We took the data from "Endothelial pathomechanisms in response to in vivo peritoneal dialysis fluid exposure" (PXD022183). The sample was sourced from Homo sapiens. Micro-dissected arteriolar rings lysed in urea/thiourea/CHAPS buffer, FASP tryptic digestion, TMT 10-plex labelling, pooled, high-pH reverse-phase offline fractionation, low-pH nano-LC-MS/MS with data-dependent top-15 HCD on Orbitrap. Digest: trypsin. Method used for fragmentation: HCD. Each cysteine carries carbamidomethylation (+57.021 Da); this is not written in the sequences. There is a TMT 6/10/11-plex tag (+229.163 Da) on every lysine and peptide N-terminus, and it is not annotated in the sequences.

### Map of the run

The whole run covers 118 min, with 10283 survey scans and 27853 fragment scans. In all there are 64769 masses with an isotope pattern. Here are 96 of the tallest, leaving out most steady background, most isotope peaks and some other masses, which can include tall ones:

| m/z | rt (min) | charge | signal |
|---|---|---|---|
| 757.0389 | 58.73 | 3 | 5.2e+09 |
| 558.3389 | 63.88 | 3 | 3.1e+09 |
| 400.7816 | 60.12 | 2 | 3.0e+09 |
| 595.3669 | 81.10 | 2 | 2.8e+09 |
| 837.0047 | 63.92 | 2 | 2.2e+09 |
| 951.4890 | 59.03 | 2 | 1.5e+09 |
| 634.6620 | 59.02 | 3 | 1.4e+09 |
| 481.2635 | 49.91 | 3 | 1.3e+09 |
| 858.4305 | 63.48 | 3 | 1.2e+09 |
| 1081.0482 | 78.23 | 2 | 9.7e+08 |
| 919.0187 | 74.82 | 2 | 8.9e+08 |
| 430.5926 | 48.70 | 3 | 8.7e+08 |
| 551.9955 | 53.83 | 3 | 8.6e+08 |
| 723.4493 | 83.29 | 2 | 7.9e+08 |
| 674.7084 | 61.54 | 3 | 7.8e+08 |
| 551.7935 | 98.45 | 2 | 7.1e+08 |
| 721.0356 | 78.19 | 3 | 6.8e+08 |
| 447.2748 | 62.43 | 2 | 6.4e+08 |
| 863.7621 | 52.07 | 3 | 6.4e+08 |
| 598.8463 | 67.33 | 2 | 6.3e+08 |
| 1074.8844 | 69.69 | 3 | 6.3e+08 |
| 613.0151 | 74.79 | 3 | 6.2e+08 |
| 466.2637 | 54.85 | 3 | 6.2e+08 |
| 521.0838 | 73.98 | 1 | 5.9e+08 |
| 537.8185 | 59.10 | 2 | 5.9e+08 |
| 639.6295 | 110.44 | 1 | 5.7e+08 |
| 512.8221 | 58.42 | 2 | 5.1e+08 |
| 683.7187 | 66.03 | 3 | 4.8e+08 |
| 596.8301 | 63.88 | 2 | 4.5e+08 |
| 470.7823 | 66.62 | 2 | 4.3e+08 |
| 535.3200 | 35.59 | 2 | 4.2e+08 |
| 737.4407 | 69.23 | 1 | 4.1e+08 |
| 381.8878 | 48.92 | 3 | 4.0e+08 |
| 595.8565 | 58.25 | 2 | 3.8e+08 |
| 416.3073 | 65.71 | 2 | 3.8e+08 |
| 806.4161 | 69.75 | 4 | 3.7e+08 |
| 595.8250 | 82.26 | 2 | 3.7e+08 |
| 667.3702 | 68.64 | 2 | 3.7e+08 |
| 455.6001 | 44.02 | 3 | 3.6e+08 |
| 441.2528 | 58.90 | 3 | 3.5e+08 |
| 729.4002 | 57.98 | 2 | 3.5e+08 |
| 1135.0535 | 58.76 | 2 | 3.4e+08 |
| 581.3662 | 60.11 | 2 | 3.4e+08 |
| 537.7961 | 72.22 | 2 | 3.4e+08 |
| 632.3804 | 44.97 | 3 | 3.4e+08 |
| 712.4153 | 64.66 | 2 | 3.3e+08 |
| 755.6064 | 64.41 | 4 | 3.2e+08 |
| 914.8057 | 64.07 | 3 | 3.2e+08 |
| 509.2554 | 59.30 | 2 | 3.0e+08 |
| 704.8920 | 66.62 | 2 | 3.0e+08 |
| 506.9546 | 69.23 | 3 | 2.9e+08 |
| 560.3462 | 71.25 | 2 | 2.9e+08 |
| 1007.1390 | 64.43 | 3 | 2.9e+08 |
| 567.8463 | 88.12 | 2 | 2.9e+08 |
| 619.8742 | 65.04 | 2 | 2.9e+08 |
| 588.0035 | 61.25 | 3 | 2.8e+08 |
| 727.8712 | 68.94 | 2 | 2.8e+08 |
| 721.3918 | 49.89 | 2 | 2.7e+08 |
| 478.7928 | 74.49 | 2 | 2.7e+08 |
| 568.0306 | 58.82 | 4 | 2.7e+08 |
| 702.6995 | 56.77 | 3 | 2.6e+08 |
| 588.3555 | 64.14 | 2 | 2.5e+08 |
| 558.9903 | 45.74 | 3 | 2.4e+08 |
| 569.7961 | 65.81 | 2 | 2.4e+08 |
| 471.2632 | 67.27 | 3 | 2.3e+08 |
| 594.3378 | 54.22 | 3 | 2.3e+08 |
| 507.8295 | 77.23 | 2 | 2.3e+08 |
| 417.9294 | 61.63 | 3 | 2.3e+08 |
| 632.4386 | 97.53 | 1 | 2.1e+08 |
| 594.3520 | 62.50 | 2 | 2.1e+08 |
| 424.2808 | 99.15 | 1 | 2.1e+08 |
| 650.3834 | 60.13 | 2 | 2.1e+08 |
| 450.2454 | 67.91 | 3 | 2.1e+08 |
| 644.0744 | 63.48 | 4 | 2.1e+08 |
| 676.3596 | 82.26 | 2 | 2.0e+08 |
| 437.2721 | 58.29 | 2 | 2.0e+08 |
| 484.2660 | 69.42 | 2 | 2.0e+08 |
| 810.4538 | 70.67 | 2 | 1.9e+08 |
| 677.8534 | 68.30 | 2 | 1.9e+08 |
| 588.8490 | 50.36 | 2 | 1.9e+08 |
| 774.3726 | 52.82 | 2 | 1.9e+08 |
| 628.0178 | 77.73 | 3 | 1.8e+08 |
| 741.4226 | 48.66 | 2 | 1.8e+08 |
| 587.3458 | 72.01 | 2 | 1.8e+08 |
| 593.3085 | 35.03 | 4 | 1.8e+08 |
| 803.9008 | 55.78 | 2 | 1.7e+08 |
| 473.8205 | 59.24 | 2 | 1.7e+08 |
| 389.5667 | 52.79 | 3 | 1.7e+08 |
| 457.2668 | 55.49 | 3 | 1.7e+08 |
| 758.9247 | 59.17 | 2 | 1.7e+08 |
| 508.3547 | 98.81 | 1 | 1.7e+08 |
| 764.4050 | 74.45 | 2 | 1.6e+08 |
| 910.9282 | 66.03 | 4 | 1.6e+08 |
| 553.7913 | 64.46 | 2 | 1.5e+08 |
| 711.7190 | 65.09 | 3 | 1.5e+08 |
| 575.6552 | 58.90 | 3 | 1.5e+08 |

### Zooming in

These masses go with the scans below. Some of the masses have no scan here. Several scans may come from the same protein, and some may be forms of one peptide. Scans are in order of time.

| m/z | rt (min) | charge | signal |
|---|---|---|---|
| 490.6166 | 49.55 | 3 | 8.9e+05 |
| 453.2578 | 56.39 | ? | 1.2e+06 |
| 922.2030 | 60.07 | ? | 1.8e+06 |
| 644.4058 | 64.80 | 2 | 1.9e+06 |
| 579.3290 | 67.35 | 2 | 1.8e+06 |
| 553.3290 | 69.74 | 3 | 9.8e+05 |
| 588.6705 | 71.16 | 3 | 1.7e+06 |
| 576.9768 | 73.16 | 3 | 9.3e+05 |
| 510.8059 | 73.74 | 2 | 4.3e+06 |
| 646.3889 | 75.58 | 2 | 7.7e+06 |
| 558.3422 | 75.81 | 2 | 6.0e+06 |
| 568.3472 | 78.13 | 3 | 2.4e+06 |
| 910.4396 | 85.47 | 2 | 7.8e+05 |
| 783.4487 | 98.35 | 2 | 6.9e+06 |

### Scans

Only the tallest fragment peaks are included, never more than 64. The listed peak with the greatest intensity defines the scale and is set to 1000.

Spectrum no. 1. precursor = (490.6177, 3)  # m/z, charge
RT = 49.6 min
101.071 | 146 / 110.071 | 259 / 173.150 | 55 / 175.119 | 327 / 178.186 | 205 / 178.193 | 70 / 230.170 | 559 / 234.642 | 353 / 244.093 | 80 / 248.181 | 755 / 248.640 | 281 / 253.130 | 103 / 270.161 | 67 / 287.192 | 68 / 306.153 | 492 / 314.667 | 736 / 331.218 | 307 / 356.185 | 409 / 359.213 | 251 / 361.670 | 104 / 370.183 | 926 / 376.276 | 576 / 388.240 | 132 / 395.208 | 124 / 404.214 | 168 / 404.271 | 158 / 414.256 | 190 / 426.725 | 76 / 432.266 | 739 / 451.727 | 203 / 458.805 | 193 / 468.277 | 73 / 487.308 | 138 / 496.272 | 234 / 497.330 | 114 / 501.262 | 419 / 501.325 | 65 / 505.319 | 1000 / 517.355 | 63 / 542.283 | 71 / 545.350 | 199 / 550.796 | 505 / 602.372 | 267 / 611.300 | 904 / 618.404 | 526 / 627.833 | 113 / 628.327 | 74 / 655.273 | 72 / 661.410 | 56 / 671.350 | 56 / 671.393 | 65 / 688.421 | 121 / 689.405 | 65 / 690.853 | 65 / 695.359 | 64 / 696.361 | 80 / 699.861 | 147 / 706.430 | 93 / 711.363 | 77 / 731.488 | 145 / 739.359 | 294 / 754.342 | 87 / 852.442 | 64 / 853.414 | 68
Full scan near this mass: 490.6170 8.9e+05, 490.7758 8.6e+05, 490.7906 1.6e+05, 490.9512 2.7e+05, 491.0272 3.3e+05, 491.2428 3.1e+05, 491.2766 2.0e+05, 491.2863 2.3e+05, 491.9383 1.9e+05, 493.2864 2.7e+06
Peak annotations:
| m/z | ion |
|---|---|
| 101.071 | Imm-Q |
| 110.071 | Imm-H |
| 230.170 | intact tag |
| 244.093 | internal-DQ |
| 248.640 | b2 2+ |
| 306.153 | b3 2+ |
| 331.218 | a1 |
| 359.213 | b1 |
| 361.670 | b4-NH3 2+ |
| 370.183 | b4 2+ |
| 376.276 | y1 |
| 426.725 | b5 2+ |
| 468.277 | a2 |
| 487.308 | y2-H2O |
| 496.272 | b2 |
| 505.319 | y2 |
| 611.300 | b3 |
| 618.404 | y3 |
| 711.363 | a4 |
| 731.488 | y4 |
| 739.359 | b4 |
| 852.442 | b5 |
Leading candidate: EHDQLIEK - near certain
From: Exportin-1 (XPO1, O14980)

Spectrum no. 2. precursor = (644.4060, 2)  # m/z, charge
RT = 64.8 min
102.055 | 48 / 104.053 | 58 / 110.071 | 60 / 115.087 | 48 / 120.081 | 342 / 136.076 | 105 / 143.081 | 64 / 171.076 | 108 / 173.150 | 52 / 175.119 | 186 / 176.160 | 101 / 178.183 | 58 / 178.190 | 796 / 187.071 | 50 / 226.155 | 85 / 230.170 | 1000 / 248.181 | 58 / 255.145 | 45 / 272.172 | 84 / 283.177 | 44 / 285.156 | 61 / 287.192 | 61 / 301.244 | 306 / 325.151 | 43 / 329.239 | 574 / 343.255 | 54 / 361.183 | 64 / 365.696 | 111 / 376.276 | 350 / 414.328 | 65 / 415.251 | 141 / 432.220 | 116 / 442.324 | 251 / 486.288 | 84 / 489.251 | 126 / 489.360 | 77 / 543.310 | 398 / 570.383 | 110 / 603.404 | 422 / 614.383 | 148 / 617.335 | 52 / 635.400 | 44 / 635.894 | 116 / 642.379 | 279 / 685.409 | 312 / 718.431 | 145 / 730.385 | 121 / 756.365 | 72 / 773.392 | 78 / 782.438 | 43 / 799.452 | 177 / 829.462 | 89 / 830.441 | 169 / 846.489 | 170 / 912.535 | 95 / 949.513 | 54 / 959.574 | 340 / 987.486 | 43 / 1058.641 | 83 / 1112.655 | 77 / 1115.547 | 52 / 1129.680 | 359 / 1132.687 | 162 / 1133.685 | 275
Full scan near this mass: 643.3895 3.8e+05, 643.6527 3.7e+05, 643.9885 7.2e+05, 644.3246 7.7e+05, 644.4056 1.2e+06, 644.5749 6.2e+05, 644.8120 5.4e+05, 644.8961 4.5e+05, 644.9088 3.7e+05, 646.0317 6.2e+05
Peak annotations:
| m/z | ion |
|---|---|
| 230.170 | intact tag |
| 301.244 | a1 |
| 329.239 | b1 |
| 376.276 | y1 |
| 414.328 | a2 |
| 442.324 | b2 |
| 489.360 | y2 |
| 570.383 | b3 |
| 603.404 | y3 |
| 635.400 | precursor-H2O 2+ |
| 635.894 | precursor-NH3 2+ |
| 685.409 | b4 |
| 718.431 | y4 |
| 799.452 | b5 |
| 829.462 | y5-NH3 |
| 846.489 | y5 |
| 912.535 | b6 |
| 959.574 | y6 |
Leading candidate: VIQN[Deamidated]NLK - near certain
From: Nidogen-2 (NID2, Q14112)

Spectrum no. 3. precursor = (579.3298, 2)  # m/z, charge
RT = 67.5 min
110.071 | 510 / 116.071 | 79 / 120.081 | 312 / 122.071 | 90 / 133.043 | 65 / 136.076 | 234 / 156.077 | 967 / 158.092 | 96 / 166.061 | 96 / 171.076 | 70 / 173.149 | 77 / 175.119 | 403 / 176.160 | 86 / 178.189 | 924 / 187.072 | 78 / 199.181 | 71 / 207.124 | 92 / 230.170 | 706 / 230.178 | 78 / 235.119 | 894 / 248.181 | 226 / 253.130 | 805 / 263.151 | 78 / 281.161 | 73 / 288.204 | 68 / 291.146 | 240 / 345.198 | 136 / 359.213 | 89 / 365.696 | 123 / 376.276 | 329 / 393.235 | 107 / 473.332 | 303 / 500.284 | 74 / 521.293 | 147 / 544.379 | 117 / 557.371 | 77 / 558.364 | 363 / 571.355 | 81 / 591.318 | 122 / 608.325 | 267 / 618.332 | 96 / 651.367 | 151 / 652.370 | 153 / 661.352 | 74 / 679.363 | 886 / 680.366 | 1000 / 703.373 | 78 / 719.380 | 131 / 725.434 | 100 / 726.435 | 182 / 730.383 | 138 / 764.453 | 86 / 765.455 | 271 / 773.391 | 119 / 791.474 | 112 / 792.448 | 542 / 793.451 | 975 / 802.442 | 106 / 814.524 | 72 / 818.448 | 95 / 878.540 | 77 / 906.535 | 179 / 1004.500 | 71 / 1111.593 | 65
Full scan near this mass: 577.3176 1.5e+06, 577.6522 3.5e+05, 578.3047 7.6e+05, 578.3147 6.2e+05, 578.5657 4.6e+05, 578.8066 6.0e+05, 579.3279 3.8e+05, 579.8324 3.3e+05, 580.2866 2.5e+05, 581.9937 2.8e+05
Peak annotations:
| m/z | ion |
|---|---|
| 110.071 | Imm-H |
| 136.076 | Imm-Y |
| 156.077 | y1 |
| 230.170 | intact tag |
| 235.119 | y2-H2O |
| 253.130 | y2 |
| 393.235 | b1 |
| 521.293 | b2 |
| 608.325 | b3 |
| 651.367 | a4 |
| 661.352 | b4-H2O |
| 679.363 | b4 |
| 764.453 | a5 |
| 792.448 | b5 |
Leading candidate: YQSALLPH - near certain
From: Transmembrane protein 126A (TMEM126A, Q9H061)

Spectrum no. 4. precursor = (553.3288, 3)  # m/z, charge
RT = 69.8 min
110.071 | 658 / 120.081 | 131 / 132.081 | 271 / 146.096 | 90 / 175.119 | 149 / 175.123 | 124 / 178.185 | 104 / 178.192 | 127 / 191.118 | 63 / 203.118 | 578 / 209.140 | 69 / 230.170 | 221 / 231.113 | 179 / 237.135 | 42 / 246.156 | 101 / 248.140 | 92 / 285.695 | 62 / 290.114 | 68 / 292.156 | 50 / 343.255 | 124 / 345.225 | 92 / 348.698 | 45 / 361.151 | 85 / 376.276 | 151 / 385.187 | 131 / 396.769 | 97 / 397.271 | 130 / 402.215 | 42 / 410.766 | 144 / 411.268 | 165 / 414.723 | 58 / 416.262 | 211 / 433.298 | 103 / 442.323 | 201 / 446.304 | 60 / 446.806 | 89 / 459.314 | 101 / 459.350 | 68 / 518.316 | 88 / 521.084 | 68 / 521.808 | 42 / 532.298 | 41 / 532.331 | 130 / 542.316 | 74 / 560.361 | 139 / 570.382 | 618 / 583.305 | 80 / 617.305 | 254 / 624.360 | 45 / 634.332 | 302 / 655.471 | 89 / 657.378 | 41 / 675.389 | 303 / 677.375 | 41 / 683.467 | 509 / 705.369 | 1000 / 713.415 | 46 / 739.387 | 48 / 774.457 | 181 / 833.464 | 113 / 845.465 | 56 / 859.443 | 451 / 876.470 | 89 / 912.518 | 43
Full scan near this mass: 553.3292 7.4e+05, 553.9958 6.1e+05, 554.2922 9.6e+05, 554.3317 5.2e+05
Peak annotations:
| m/z | ion |
|---|---|
| 110.071 | Imm-H |
| 230.170 | intact tag |
| 343.255 | b1 |
| 376.276 | y1 |
| 410.766 | b5 2+ |
| 442.323 | b2 |
| 459.314 | y2-CH4SO |
| 560.361 | y3-CH4SO |
| 570.382 | b3 |
| 624.360 | y3 |
| 655.471 | a4 |
| 675.389 | y4-CH4SO |
| 683.467 | b4 |
| 739.387 | y4 |
| 774.457 | y5-CH4SO |
Leading candidate: LVQIHVDTM[Oxidation]K - near certain
From: Deoxynucleoside triphosphate triphosphohydrolase SAMHD1 (SAMHD1, Q9Y3Z3)

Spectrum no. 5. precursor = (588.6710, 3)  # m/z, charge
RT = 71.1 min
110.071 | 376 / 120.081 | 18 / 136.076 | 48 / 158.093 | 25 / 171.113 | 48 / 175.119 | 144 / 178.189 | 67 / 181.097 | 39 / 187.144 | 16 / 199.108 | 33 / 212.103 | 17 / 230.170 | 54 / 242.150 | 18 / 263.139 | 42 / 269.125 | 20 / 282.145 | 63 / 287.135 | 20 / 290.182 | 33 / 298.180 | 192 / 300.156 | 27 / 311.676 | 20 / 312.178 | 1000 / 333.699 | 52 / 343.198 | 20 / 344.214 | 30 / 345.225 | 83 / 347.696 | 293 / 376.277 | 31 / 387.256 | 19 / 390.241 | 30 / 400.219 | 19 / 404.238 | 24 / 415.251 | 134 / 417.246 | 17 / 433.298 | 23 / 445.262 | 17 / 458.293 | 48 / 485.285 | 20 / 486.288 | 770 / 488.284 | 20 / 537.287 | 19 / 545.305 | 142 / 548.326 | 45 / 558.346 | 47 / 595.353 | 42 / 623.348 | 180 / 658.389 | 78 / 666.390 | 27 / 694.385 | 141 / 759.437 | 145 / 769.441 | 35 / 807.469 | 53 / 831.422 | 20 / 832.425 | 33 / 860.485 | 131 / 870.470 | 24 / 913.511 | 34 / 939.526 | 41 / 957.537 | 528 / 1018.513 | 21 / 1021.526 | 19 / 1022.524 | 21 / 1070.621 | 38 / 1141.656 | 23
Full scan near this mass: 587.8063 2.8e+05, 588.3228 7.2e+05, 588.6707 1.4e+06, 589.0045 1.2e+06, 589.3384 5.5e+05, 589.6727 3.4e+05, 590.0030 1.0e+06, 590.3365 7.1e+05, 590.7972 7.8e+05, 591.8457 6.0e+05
Peak annotations:
| m/z | ion |
|---|---|
| 110.071 | Imm-H |
| 158.093 | y1-NH3 |
| 171.113 | internal-LG |
| 175.119 | y1 |
| 181.097 | internal-PT-H2O |
| 199.108 | internal-PT |
| 230.170 | intact tag |
| 242.150 | internal-LGA |
| 282.145 | internal-PTT-H2O |
| 287.135 | y2-NH3 |
| 300.156 | internal-PTT |
| 312.178 | b4 2+ |
| 343.198 | internal-TLGA |
| 344.214 | b1 |
| 347.696 | b5 2+ |
| 387.256 | a2 |
| 400.219 | y3-NH3 |
| 404.238 | b6 2+ |
| 415.251 | b2 |
| 417.246 | y3 |
| 458.293 | a3 |
| 486.288 | b3 |
| 488.284 | y4 |
| 545.305 | y5 |
| 595.353 | a4 |
| 623.348 | b4 |
| 658.389 | y6 |
| 666.390 | a5 |
| 694.385 | b5 |
| 759.437 | y7 |
| 807.469 | b6 |
| 860.485 | y8 |
| 939.526 | y9-H2O |
| 957.537 | y9 |
| 1070.621 | y10 |
| 1141.656 | y11 |
Leading candidate: NAAHALPTTLGALER - near certain
From: Procollagen galactosyltransferase 1 (COLGALT1, Q8NBJ5)

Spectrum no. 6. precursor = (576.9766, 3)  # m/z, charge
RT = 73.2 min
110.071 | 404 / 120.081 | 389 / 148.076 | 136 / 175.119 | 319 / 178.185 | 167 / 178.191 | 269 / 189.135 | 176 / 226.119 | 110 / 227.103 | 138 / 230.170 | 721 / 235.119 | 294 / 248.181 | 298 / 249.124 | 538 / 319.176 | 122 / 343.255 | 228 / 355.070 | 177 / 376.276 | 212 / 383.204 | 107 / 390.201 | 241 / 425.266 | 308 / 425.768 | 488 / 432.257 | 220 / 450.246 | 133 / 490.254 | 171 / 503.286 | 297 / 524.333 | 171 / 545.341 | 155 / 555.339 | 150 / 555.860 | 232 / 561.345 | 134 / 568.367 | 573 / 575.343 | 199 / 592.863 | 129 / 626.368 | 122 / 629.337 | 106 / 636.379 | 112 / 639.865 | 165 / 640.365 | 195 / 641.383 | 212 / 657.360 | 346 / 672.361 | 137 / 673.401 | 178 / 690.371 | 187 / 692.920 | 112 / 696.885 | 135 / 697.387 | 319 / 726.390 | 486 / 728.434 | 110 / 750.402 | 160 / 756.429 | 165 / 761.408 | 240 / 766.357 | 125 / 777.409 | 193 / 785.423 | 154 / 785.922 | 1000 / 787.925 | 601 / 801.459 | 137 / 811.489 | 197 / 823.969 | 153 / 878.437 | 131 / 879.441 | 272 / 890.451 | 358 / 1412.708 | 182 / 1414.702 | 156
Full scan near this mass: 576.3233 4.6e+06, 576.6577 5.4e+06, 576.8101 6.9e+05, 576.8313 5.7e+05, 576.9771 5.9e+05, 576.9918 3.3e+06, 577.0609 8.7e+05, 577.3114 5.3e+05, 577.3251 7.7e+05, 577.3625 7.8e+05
Peak annotations:
| m/z | ion |
|---|---|
| 175.119 | y1 |
| 230.170 | intact tag |
| 383.204 | y3-NH3 |
| 490.254 | b2 |
| 575.343 | a3 |
| 629.337 | y5 |
| 672.361 | b4-H2O |
| 690.371 | b4 |
| 726.390 | y6 |
| 761.408 | b5 |
| 890.451 | b6 |
Leading candidate: MEISAELPQTPQR - very likely
From: E3 ubiquitin-protein ligase UBR1 (UBR1, Q8IWV7)

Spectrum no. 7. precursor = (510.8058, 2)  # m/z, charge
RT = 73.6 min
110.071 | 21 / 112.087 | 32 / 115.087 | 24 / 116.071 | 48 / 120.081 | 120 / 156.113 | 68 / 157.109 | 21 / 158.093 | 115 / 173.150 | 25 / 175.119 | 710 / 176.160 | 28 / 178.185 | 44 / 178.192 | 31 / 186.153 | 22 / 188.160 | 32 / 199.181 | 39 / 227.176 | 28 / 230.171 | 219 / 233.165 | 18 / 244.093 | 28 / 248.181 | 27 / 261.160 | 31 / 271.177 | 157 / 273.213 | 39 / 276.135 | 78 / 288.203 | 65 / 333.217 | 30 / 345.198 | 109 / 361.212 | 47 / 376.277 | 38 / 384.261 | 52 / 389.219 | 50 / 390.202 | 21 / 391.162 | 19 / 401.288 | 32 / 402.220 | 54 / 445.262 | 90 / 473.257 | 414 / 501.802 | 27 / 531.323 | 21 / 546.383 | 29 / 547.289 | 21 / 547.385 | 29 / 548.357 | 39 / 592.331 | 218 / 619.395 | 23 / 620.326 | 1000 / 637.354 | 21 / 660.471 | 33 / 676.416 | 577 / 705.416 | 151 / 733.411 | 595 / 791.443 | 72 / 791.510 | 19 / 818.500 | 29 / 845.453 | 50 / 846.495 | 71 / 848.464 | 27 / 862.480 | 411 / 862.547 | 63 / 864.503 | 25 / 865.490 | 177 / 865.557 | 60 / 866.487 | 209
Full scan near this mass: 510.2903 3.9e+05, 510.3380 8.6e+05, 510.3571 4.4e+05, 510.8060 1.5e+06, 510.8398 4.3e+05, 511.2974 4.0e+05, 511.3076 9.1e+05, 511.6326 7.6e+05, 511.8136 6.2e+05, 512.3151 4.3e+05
Peak annotations:
| m/z | ion |
|---|---|
| 112.087 | Imm-R-NH3 |
| 120.081 | Imm-F |
| 157.109 | y1-H2O |
| 158.093 | y1-NH3 |
| 175.119 | y1 |
| 199.181 | internal-LI-CO |
| 227.176 | internal-LI |
| 230.171 | intact tag |
| 233.165 | internal-FL-CO |
| 261.160 | internal-FL |
| 271.177 | y2-NH3 |
| 276.135 | internal-GAF |
| 288.203 | y2 |
| 345.198 | b1 |
| 384.261 | y3-NH3 |
| 389.219 | internal-GAFL |
| 401.288 | y3 |
| 402.220 | b2 |
| 445.262 | a3 |
| 473.257 | b3 |
| 501.802 | precursor-H2O 2+ |
| 548.357 | y4 |
| 592.331 | a4 |
| 619.395 | y5 |
| 620.326 | b4 |
| 676.416 | y6 |
| 705.416 | a5 |
| 733.411 | b5 |
| 818.500 | a6 |
| 846.495 | b6 |
Leading candidate: DGAFLIR - likely; else DGAFLLR - long shot
From: Phosphatidylinositol 3-kinase regulatory subunit gamma (PIK3R3, Q92569) (or a close relative)

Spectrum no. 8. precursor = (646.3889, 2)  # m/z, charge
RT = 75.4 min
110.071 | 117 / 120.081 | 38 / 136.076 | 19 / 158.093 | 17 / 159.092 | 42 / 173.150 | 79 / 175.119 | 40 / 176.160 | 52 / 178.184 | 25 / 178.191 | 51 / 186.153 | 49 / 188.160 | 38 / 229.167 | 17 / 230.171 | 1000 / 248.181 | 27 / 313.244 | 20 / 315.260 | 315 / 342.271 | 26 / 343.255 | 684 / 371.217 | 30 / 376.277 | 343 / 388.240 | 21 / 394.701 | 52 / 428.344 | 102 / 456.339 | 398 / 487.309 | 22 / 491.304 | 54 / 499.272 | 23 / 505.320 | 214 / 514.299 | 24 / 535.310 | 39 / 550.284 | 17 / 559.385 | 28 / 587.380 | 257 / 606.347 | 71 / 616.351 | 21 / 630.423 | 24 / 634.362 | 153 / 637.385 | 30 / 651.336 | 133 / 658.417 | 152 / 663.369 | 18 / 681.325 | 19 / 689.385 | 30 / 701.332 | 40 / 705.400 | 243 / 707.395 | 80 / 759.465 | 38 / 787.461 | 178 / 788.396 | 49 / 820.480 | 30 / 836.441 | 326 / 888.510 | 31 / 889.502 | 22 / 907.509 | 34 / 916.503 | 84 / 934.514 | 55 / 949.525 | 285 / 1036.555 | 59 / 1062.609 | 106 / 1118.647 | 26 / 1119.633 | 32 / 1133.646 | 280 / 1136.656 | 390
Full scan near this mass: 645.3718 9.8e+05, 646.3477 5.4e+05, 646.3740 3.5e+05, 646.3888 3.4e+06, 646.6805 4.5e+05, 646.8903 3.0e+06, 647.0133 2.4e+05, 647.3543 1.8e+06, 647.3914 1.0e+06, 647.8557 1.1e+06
Peak annotations:
| m/z | ion |
|---|---|
| 230.171 | intact tag |
| 315.260 | a1 |
| 343.255 | b1 |
| 376.277 | y1 |
| 428.344 | a2 |
| 456.339 | b2 |
| 487.309 | y2-H2O |
| 505.320 | y2 |
| 559.385 | a3 |
| 587.380 | b3 |
| 616.351 | y3-H2O |
| 630.423 | a4 |
| 634.362 | y3 |
| 637.385 | precursor-H2O 2+ |
| 658.417 | b4 |
| 705.400 | y4 |
| 759.465 | a5 |
| 787.461 | b5 |
| 836.441 | y5 |
| 888.510 | a6 |
| 916.503 | b6 |
| 949.525 | y6 |
Leading candidate: LIMAEEK - very likely
From: Trifunctional enzyme subunit beta, mitochondrial (HADHB, P55084) (or a close relative)

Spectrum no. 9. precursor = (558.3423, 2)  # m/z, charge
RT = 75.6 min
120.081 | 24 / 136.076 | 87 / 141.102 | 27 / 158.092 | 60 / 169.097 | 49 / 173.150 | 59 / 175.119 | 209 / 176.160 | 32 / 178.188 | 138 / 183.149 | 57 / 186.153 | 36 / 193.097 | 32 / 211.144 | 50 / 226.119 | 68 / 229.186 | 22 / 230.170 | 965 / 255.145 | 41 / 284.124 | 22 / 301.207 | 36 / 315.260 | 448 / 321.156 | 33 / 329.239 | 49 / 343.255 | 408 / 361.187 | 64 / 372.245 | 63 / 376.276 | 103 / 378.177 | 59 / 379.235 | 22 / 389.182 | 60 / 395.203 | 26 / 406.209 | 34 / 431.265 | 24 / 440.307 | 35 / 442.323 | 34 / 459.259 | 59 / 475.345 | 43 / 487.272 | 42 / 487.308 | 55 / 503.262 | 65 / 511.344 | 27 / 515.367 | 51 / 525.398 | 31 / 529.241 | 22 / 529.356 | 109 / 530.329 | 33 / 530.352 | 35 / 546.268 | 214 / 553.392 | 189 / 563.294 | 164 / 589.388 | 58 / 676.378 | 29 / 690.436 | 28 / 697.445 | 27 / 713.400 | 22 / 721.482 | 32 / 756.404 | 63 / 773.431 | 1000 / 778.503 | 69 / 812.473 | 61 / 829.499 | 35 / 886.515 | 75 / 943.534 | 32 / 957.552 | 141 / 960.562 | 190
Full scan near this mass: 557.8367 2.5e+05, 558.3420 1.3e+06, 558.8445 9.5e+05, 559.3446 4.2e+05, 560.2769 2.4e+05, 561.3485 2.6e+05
Peak annotations:
| m/z | ion |
|---|---|
| 136.076 | Imm-Y |
| 141.102 | internal-PA-CO |
| 158.092 | y1-NH3 |
| 169.097 | internal-PA |
| 175.119 | y1 |
| 183.149 | internal-PL-CO |
| 211.144 | internal-PL |
| 226.119 | internal-PAG |
| 230.170 | intact tag |
| 315.260 | a1 |
| 321.156 | y2-NH3 |
| 343.255 | b1 |
| 378.177 | y3-NH3 |
| 379.235 | internal-PLPA |
| 389.182 | internal-PAGY |
| 395.203 | y3 |
| 440.307 | b2 |
| 525.398 | a3 |
| 546.268 | y5-NH3 |
| 553.392 | b3 |
| 563.294 | y5 |
| 676.378 | y6 |
| 721.482 | b5 |
| 756.404 | y7-NH3 |
| 773.431 | y7 |
| 778.503 | b6 |
Leading candidate: IPLPAGYR - near certain
From: Lanosterol synthase (LSS, P48449)

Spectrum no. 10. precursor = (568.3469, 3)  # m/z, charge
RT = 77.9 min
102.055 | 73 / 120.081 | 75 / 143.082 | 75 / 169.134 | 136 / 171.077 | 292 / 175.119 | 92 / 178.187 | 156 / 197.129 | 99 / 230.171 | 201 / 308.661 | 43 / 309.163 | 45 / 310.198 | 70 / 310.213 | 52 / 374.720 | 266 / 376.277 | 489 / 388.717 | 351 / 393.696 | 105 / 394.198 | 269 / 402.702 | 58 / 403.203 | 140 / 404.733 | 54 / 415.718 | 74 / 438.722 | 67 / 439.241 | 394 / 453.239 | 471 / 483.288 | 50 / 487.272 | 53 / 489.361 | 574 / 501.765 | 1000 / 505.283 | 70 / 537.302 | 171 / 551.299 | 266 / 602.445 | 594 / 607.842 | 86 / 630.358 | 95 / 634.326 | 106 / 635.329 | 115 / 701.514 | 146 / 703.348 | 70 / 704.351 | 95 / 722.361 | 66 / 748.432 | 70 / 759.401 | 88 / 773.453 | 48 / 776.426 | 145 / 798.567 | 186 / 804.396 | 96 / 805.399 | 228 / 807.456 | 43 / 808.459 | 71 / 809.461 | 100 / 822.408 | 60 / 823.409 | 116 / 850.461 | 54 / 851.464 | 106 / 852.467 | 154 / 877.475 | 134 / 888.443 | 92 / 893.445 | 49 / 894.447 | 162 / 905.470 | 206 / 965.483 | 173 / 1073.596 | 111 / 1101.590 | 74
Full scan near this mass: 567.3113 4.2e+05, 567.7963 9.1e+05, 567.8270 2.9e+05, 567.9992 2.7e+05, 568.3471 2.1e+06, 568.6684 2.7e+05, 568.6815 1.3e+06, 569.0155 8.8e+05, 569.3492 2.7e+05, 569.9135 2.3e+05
Peak annotations:
| m/z | ion |
|---|---|
| 102.055 | Imm-E |
| 120.081 | Imm-F |
| 169.134 | internal-PV-CO |
| 197.129 | internal-PV |
| 230.171 | intact tag |
| 310.213 | internal-PVL |
| 376.277 | y1 |
| 388.717 | b5 2+ |
| 453.239 | b6 2+ |
| 483.288 | b3-NH3 |
| 489.361 | y2 |
| 501.765 | b7 2+ |
| 551.299 | b8 2+ |
| 602.445 | y3 |
| 607.842 | b9 2+ |
| 630.358 | b4-NH3 |
| 701.514 | y4 |
| 748.432 | a5 |
| 759.401 | b5-NH3 |
| 776.426 | b5 |
| 798.567 | y5 |
| 877.475 | a6 |
| 888.443 | b6-NH3 |
| 905.470 | b6 |
| 1073.596 | a8 |
| 1101.590 | b8 |
Leading candidate: RGGFEEPVLLK - near certain
From: Deoxynucleoside triphosphate triphosphohydrolase SAMHD1 (SAMHD1, Q9Y3Z3)

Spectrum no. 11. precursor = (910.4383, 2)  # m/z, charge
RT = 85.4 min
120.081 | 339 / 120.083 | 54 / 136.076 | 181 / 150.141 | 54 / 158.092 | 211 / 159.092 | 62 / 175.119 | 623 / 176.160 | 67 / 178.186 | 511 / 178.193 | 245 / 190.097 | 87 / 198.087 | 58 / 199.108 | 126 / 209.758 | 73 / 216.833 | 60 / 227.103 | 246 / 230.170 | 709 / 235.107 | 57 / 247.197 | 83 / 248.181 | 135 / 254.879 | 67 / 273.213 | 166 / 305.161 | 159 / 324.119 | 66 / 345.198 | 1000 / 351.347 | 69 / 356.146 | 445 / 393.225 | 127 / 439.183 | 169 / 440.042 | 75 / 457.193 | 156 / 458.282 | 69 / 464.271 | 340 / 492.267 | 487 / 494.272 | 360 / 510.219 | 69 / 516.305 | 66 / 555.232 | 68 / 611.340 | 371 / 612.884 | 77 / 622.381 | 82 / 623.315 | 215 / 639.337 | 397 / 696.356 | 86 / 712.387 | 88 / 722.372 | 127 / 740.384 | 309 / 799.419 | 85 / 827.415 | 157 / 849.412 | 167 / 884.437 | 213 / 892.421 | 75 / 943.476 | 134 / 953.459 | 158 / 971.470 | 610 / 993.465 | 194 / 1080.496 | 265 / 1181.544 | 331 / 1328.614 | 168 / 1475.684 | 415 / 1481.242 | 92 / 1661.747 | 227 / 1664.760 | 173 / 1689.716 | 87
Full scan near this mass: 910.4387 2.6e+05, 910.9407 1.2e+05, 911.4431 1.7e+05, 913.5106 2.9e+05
Peak annotations:
| m/z | ion |
|---|---|
| 120.081 | Imm-F |
| 158.092 | y1-NH3 |
| 175.119 | y1 |
| 199.108 | internal-PE-CO |
| 227.103 | internal-PE |
| 230.170 | intact tag |
| 305.161 | y2-NH3 |
| 345.198 | b1 |
| 356.146 | internal-PEE |
| 393.225 | y3 |
| 457.193 | internal-PEET |
| 464.271 | a2 |
| 492.267 | b2 |
| 494.272 | y4 |
| 611.340 | a3 |
| 623.315 | y5 |
| 639.337 | b3 |
| 712.387 | a4 |
| 722.372 | b4-H2O |
| 740.384 | b4 |
| 799.419 | a5 |
| 827.415 | b5 |
| 849.412 | y7 |
| 884.437 | b6 |
| 943.476 | a7 |
| 953.459 | b7-H2O |
| 971.470 | b7 |
| 993.465 | y9 |
| 1080.496 | y10 |
| 1181.544 | y11 |
| 1328.614 | y12 |
| 1475.684 | y13 |
Leading candidate: DFFTSGSPEETAFR - near certain
From: Dynamin-like GTPase OPA1, mitochondrial (OPA1, O60313)

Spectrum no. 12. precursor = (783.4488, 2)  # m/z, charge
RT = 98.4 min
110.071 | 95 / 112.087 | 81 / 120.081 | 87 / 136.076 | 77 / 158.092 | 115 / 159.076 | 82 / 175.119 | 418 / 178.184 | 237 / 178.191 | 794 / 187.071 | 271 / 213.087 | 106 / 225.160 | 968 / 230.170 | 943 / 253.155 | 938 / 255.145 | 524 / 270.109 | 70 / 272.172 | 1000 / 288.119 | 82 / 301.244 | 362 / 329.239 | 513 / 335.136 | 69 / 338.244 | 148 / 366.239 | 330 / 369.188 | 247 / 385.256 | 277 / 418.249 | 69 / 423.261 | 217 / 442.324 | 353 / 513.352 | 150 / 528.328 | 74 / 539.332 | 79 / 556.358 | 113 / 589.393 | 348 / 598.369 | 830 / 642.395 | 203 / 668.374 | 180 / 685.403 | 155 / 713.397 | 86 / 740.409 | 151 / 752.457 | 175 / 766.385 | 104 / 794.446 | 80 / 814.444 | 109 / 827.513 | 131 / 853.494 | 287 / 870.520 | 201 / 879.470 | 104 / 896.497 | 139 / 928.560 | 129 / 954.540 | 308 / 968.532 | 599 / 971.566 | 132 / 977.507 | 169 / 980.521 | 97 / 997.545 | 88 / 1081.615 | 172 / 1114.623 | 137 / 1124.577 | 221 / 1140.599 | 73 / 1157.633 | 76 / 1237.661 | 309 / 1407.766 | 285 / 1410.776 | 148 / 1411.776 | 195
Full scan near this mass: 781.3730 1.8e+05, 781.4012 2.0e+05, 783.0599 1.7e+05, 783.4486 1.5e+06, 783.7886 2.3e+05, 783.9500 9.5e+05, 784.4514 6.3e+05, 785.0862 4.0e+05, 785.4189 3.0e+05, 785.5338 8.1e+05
Peak annotations:
| m/z | ion |
|---|---|
| 112.087 | Imm-R-NH3 |
| 120.081 | Imm-F |
| 136.076 | Imm-Y |
| 158.092 | y1-NH3 |
| 175.119 | y1 |
| 230.170 | intact tag |
| 255.145 | y2-NH3 |
| 272.172 | y2 |
| 301.244 | a1 |
| 329.239 | b1 |
| 369.188 | y3-NH3 |
| 442.324 | b2 |
| 589.393 | b3 |
| 598.369 | y5 |
| 713.397 | y6 |
| 752.457 | b4 |
| 814.444 | y7 |
| 968.532 | b6 |
| 977.507 | y8 |
| 1081.615 | b7 |
| 1124.577 | y9 |
| 1237.661 | y10 |
Leading candidate: VLFYTDLVNPR - near certain
From: Nidogen-2 (NID2, Q14112)

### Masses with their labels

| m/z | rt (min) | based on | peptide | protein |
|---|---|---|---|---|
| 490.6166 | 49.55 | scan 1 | EHDQLIEK | XPO1 |
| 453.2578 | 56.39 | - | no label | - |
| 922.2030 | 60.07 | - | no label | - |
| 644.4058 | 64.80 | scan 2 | VIQN[Deamidated]NLK | NID2 |
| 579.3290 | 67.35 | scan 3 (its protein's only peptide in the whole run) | YQSALLPH | TMEM126A (rests on one peptide) |
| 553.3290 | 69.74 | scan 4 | LVQIHVDTM[Oxidation]K | SAMHD1 |
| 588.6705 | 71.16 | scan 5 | NAAHALPTTLGALER | COLGALT1 |
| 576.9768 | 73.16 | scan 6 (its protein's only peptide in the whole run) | MEISAELPQTPQR | UBR1 (rests on one peptide) |
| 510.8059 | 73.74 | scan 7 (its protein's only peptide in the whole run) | DGAFLIR (I or L uncertain) | PIK3R3 (or a close relative) (rests on one peptide) |
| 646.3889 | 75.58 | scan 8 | LIMAEEK | HADHB (or a close relative) |
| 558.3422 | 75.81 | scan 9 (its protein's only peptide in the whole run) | IPLPAGYR | LSS (rests on one peptide) |
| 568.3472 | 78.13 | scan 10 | RGGFEEPVLLK | SAMHD1 |
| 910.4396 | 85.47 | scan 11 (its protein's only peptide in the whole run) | DFFTSGSPEETAFR | OPA1 (rests on one peptide) |
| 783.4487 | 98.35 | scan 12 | VLFYTDLVNPR | NID2 |

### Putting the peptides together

- Scans 2 and 12: 2 peptides of Nidogen-2 (NID2, Q14112). These scans cover residues 1222-1232 and 1310-1316 of its 1375 residues.
- Scans 4 and 10: 2 peptides of Deoxynucleoside triphosphate triphosphohydrolase SAMHD1 (SAMHD1, Q9Y3Z3). These scans cover residues 56-66 and 107-116 of its 626 residues.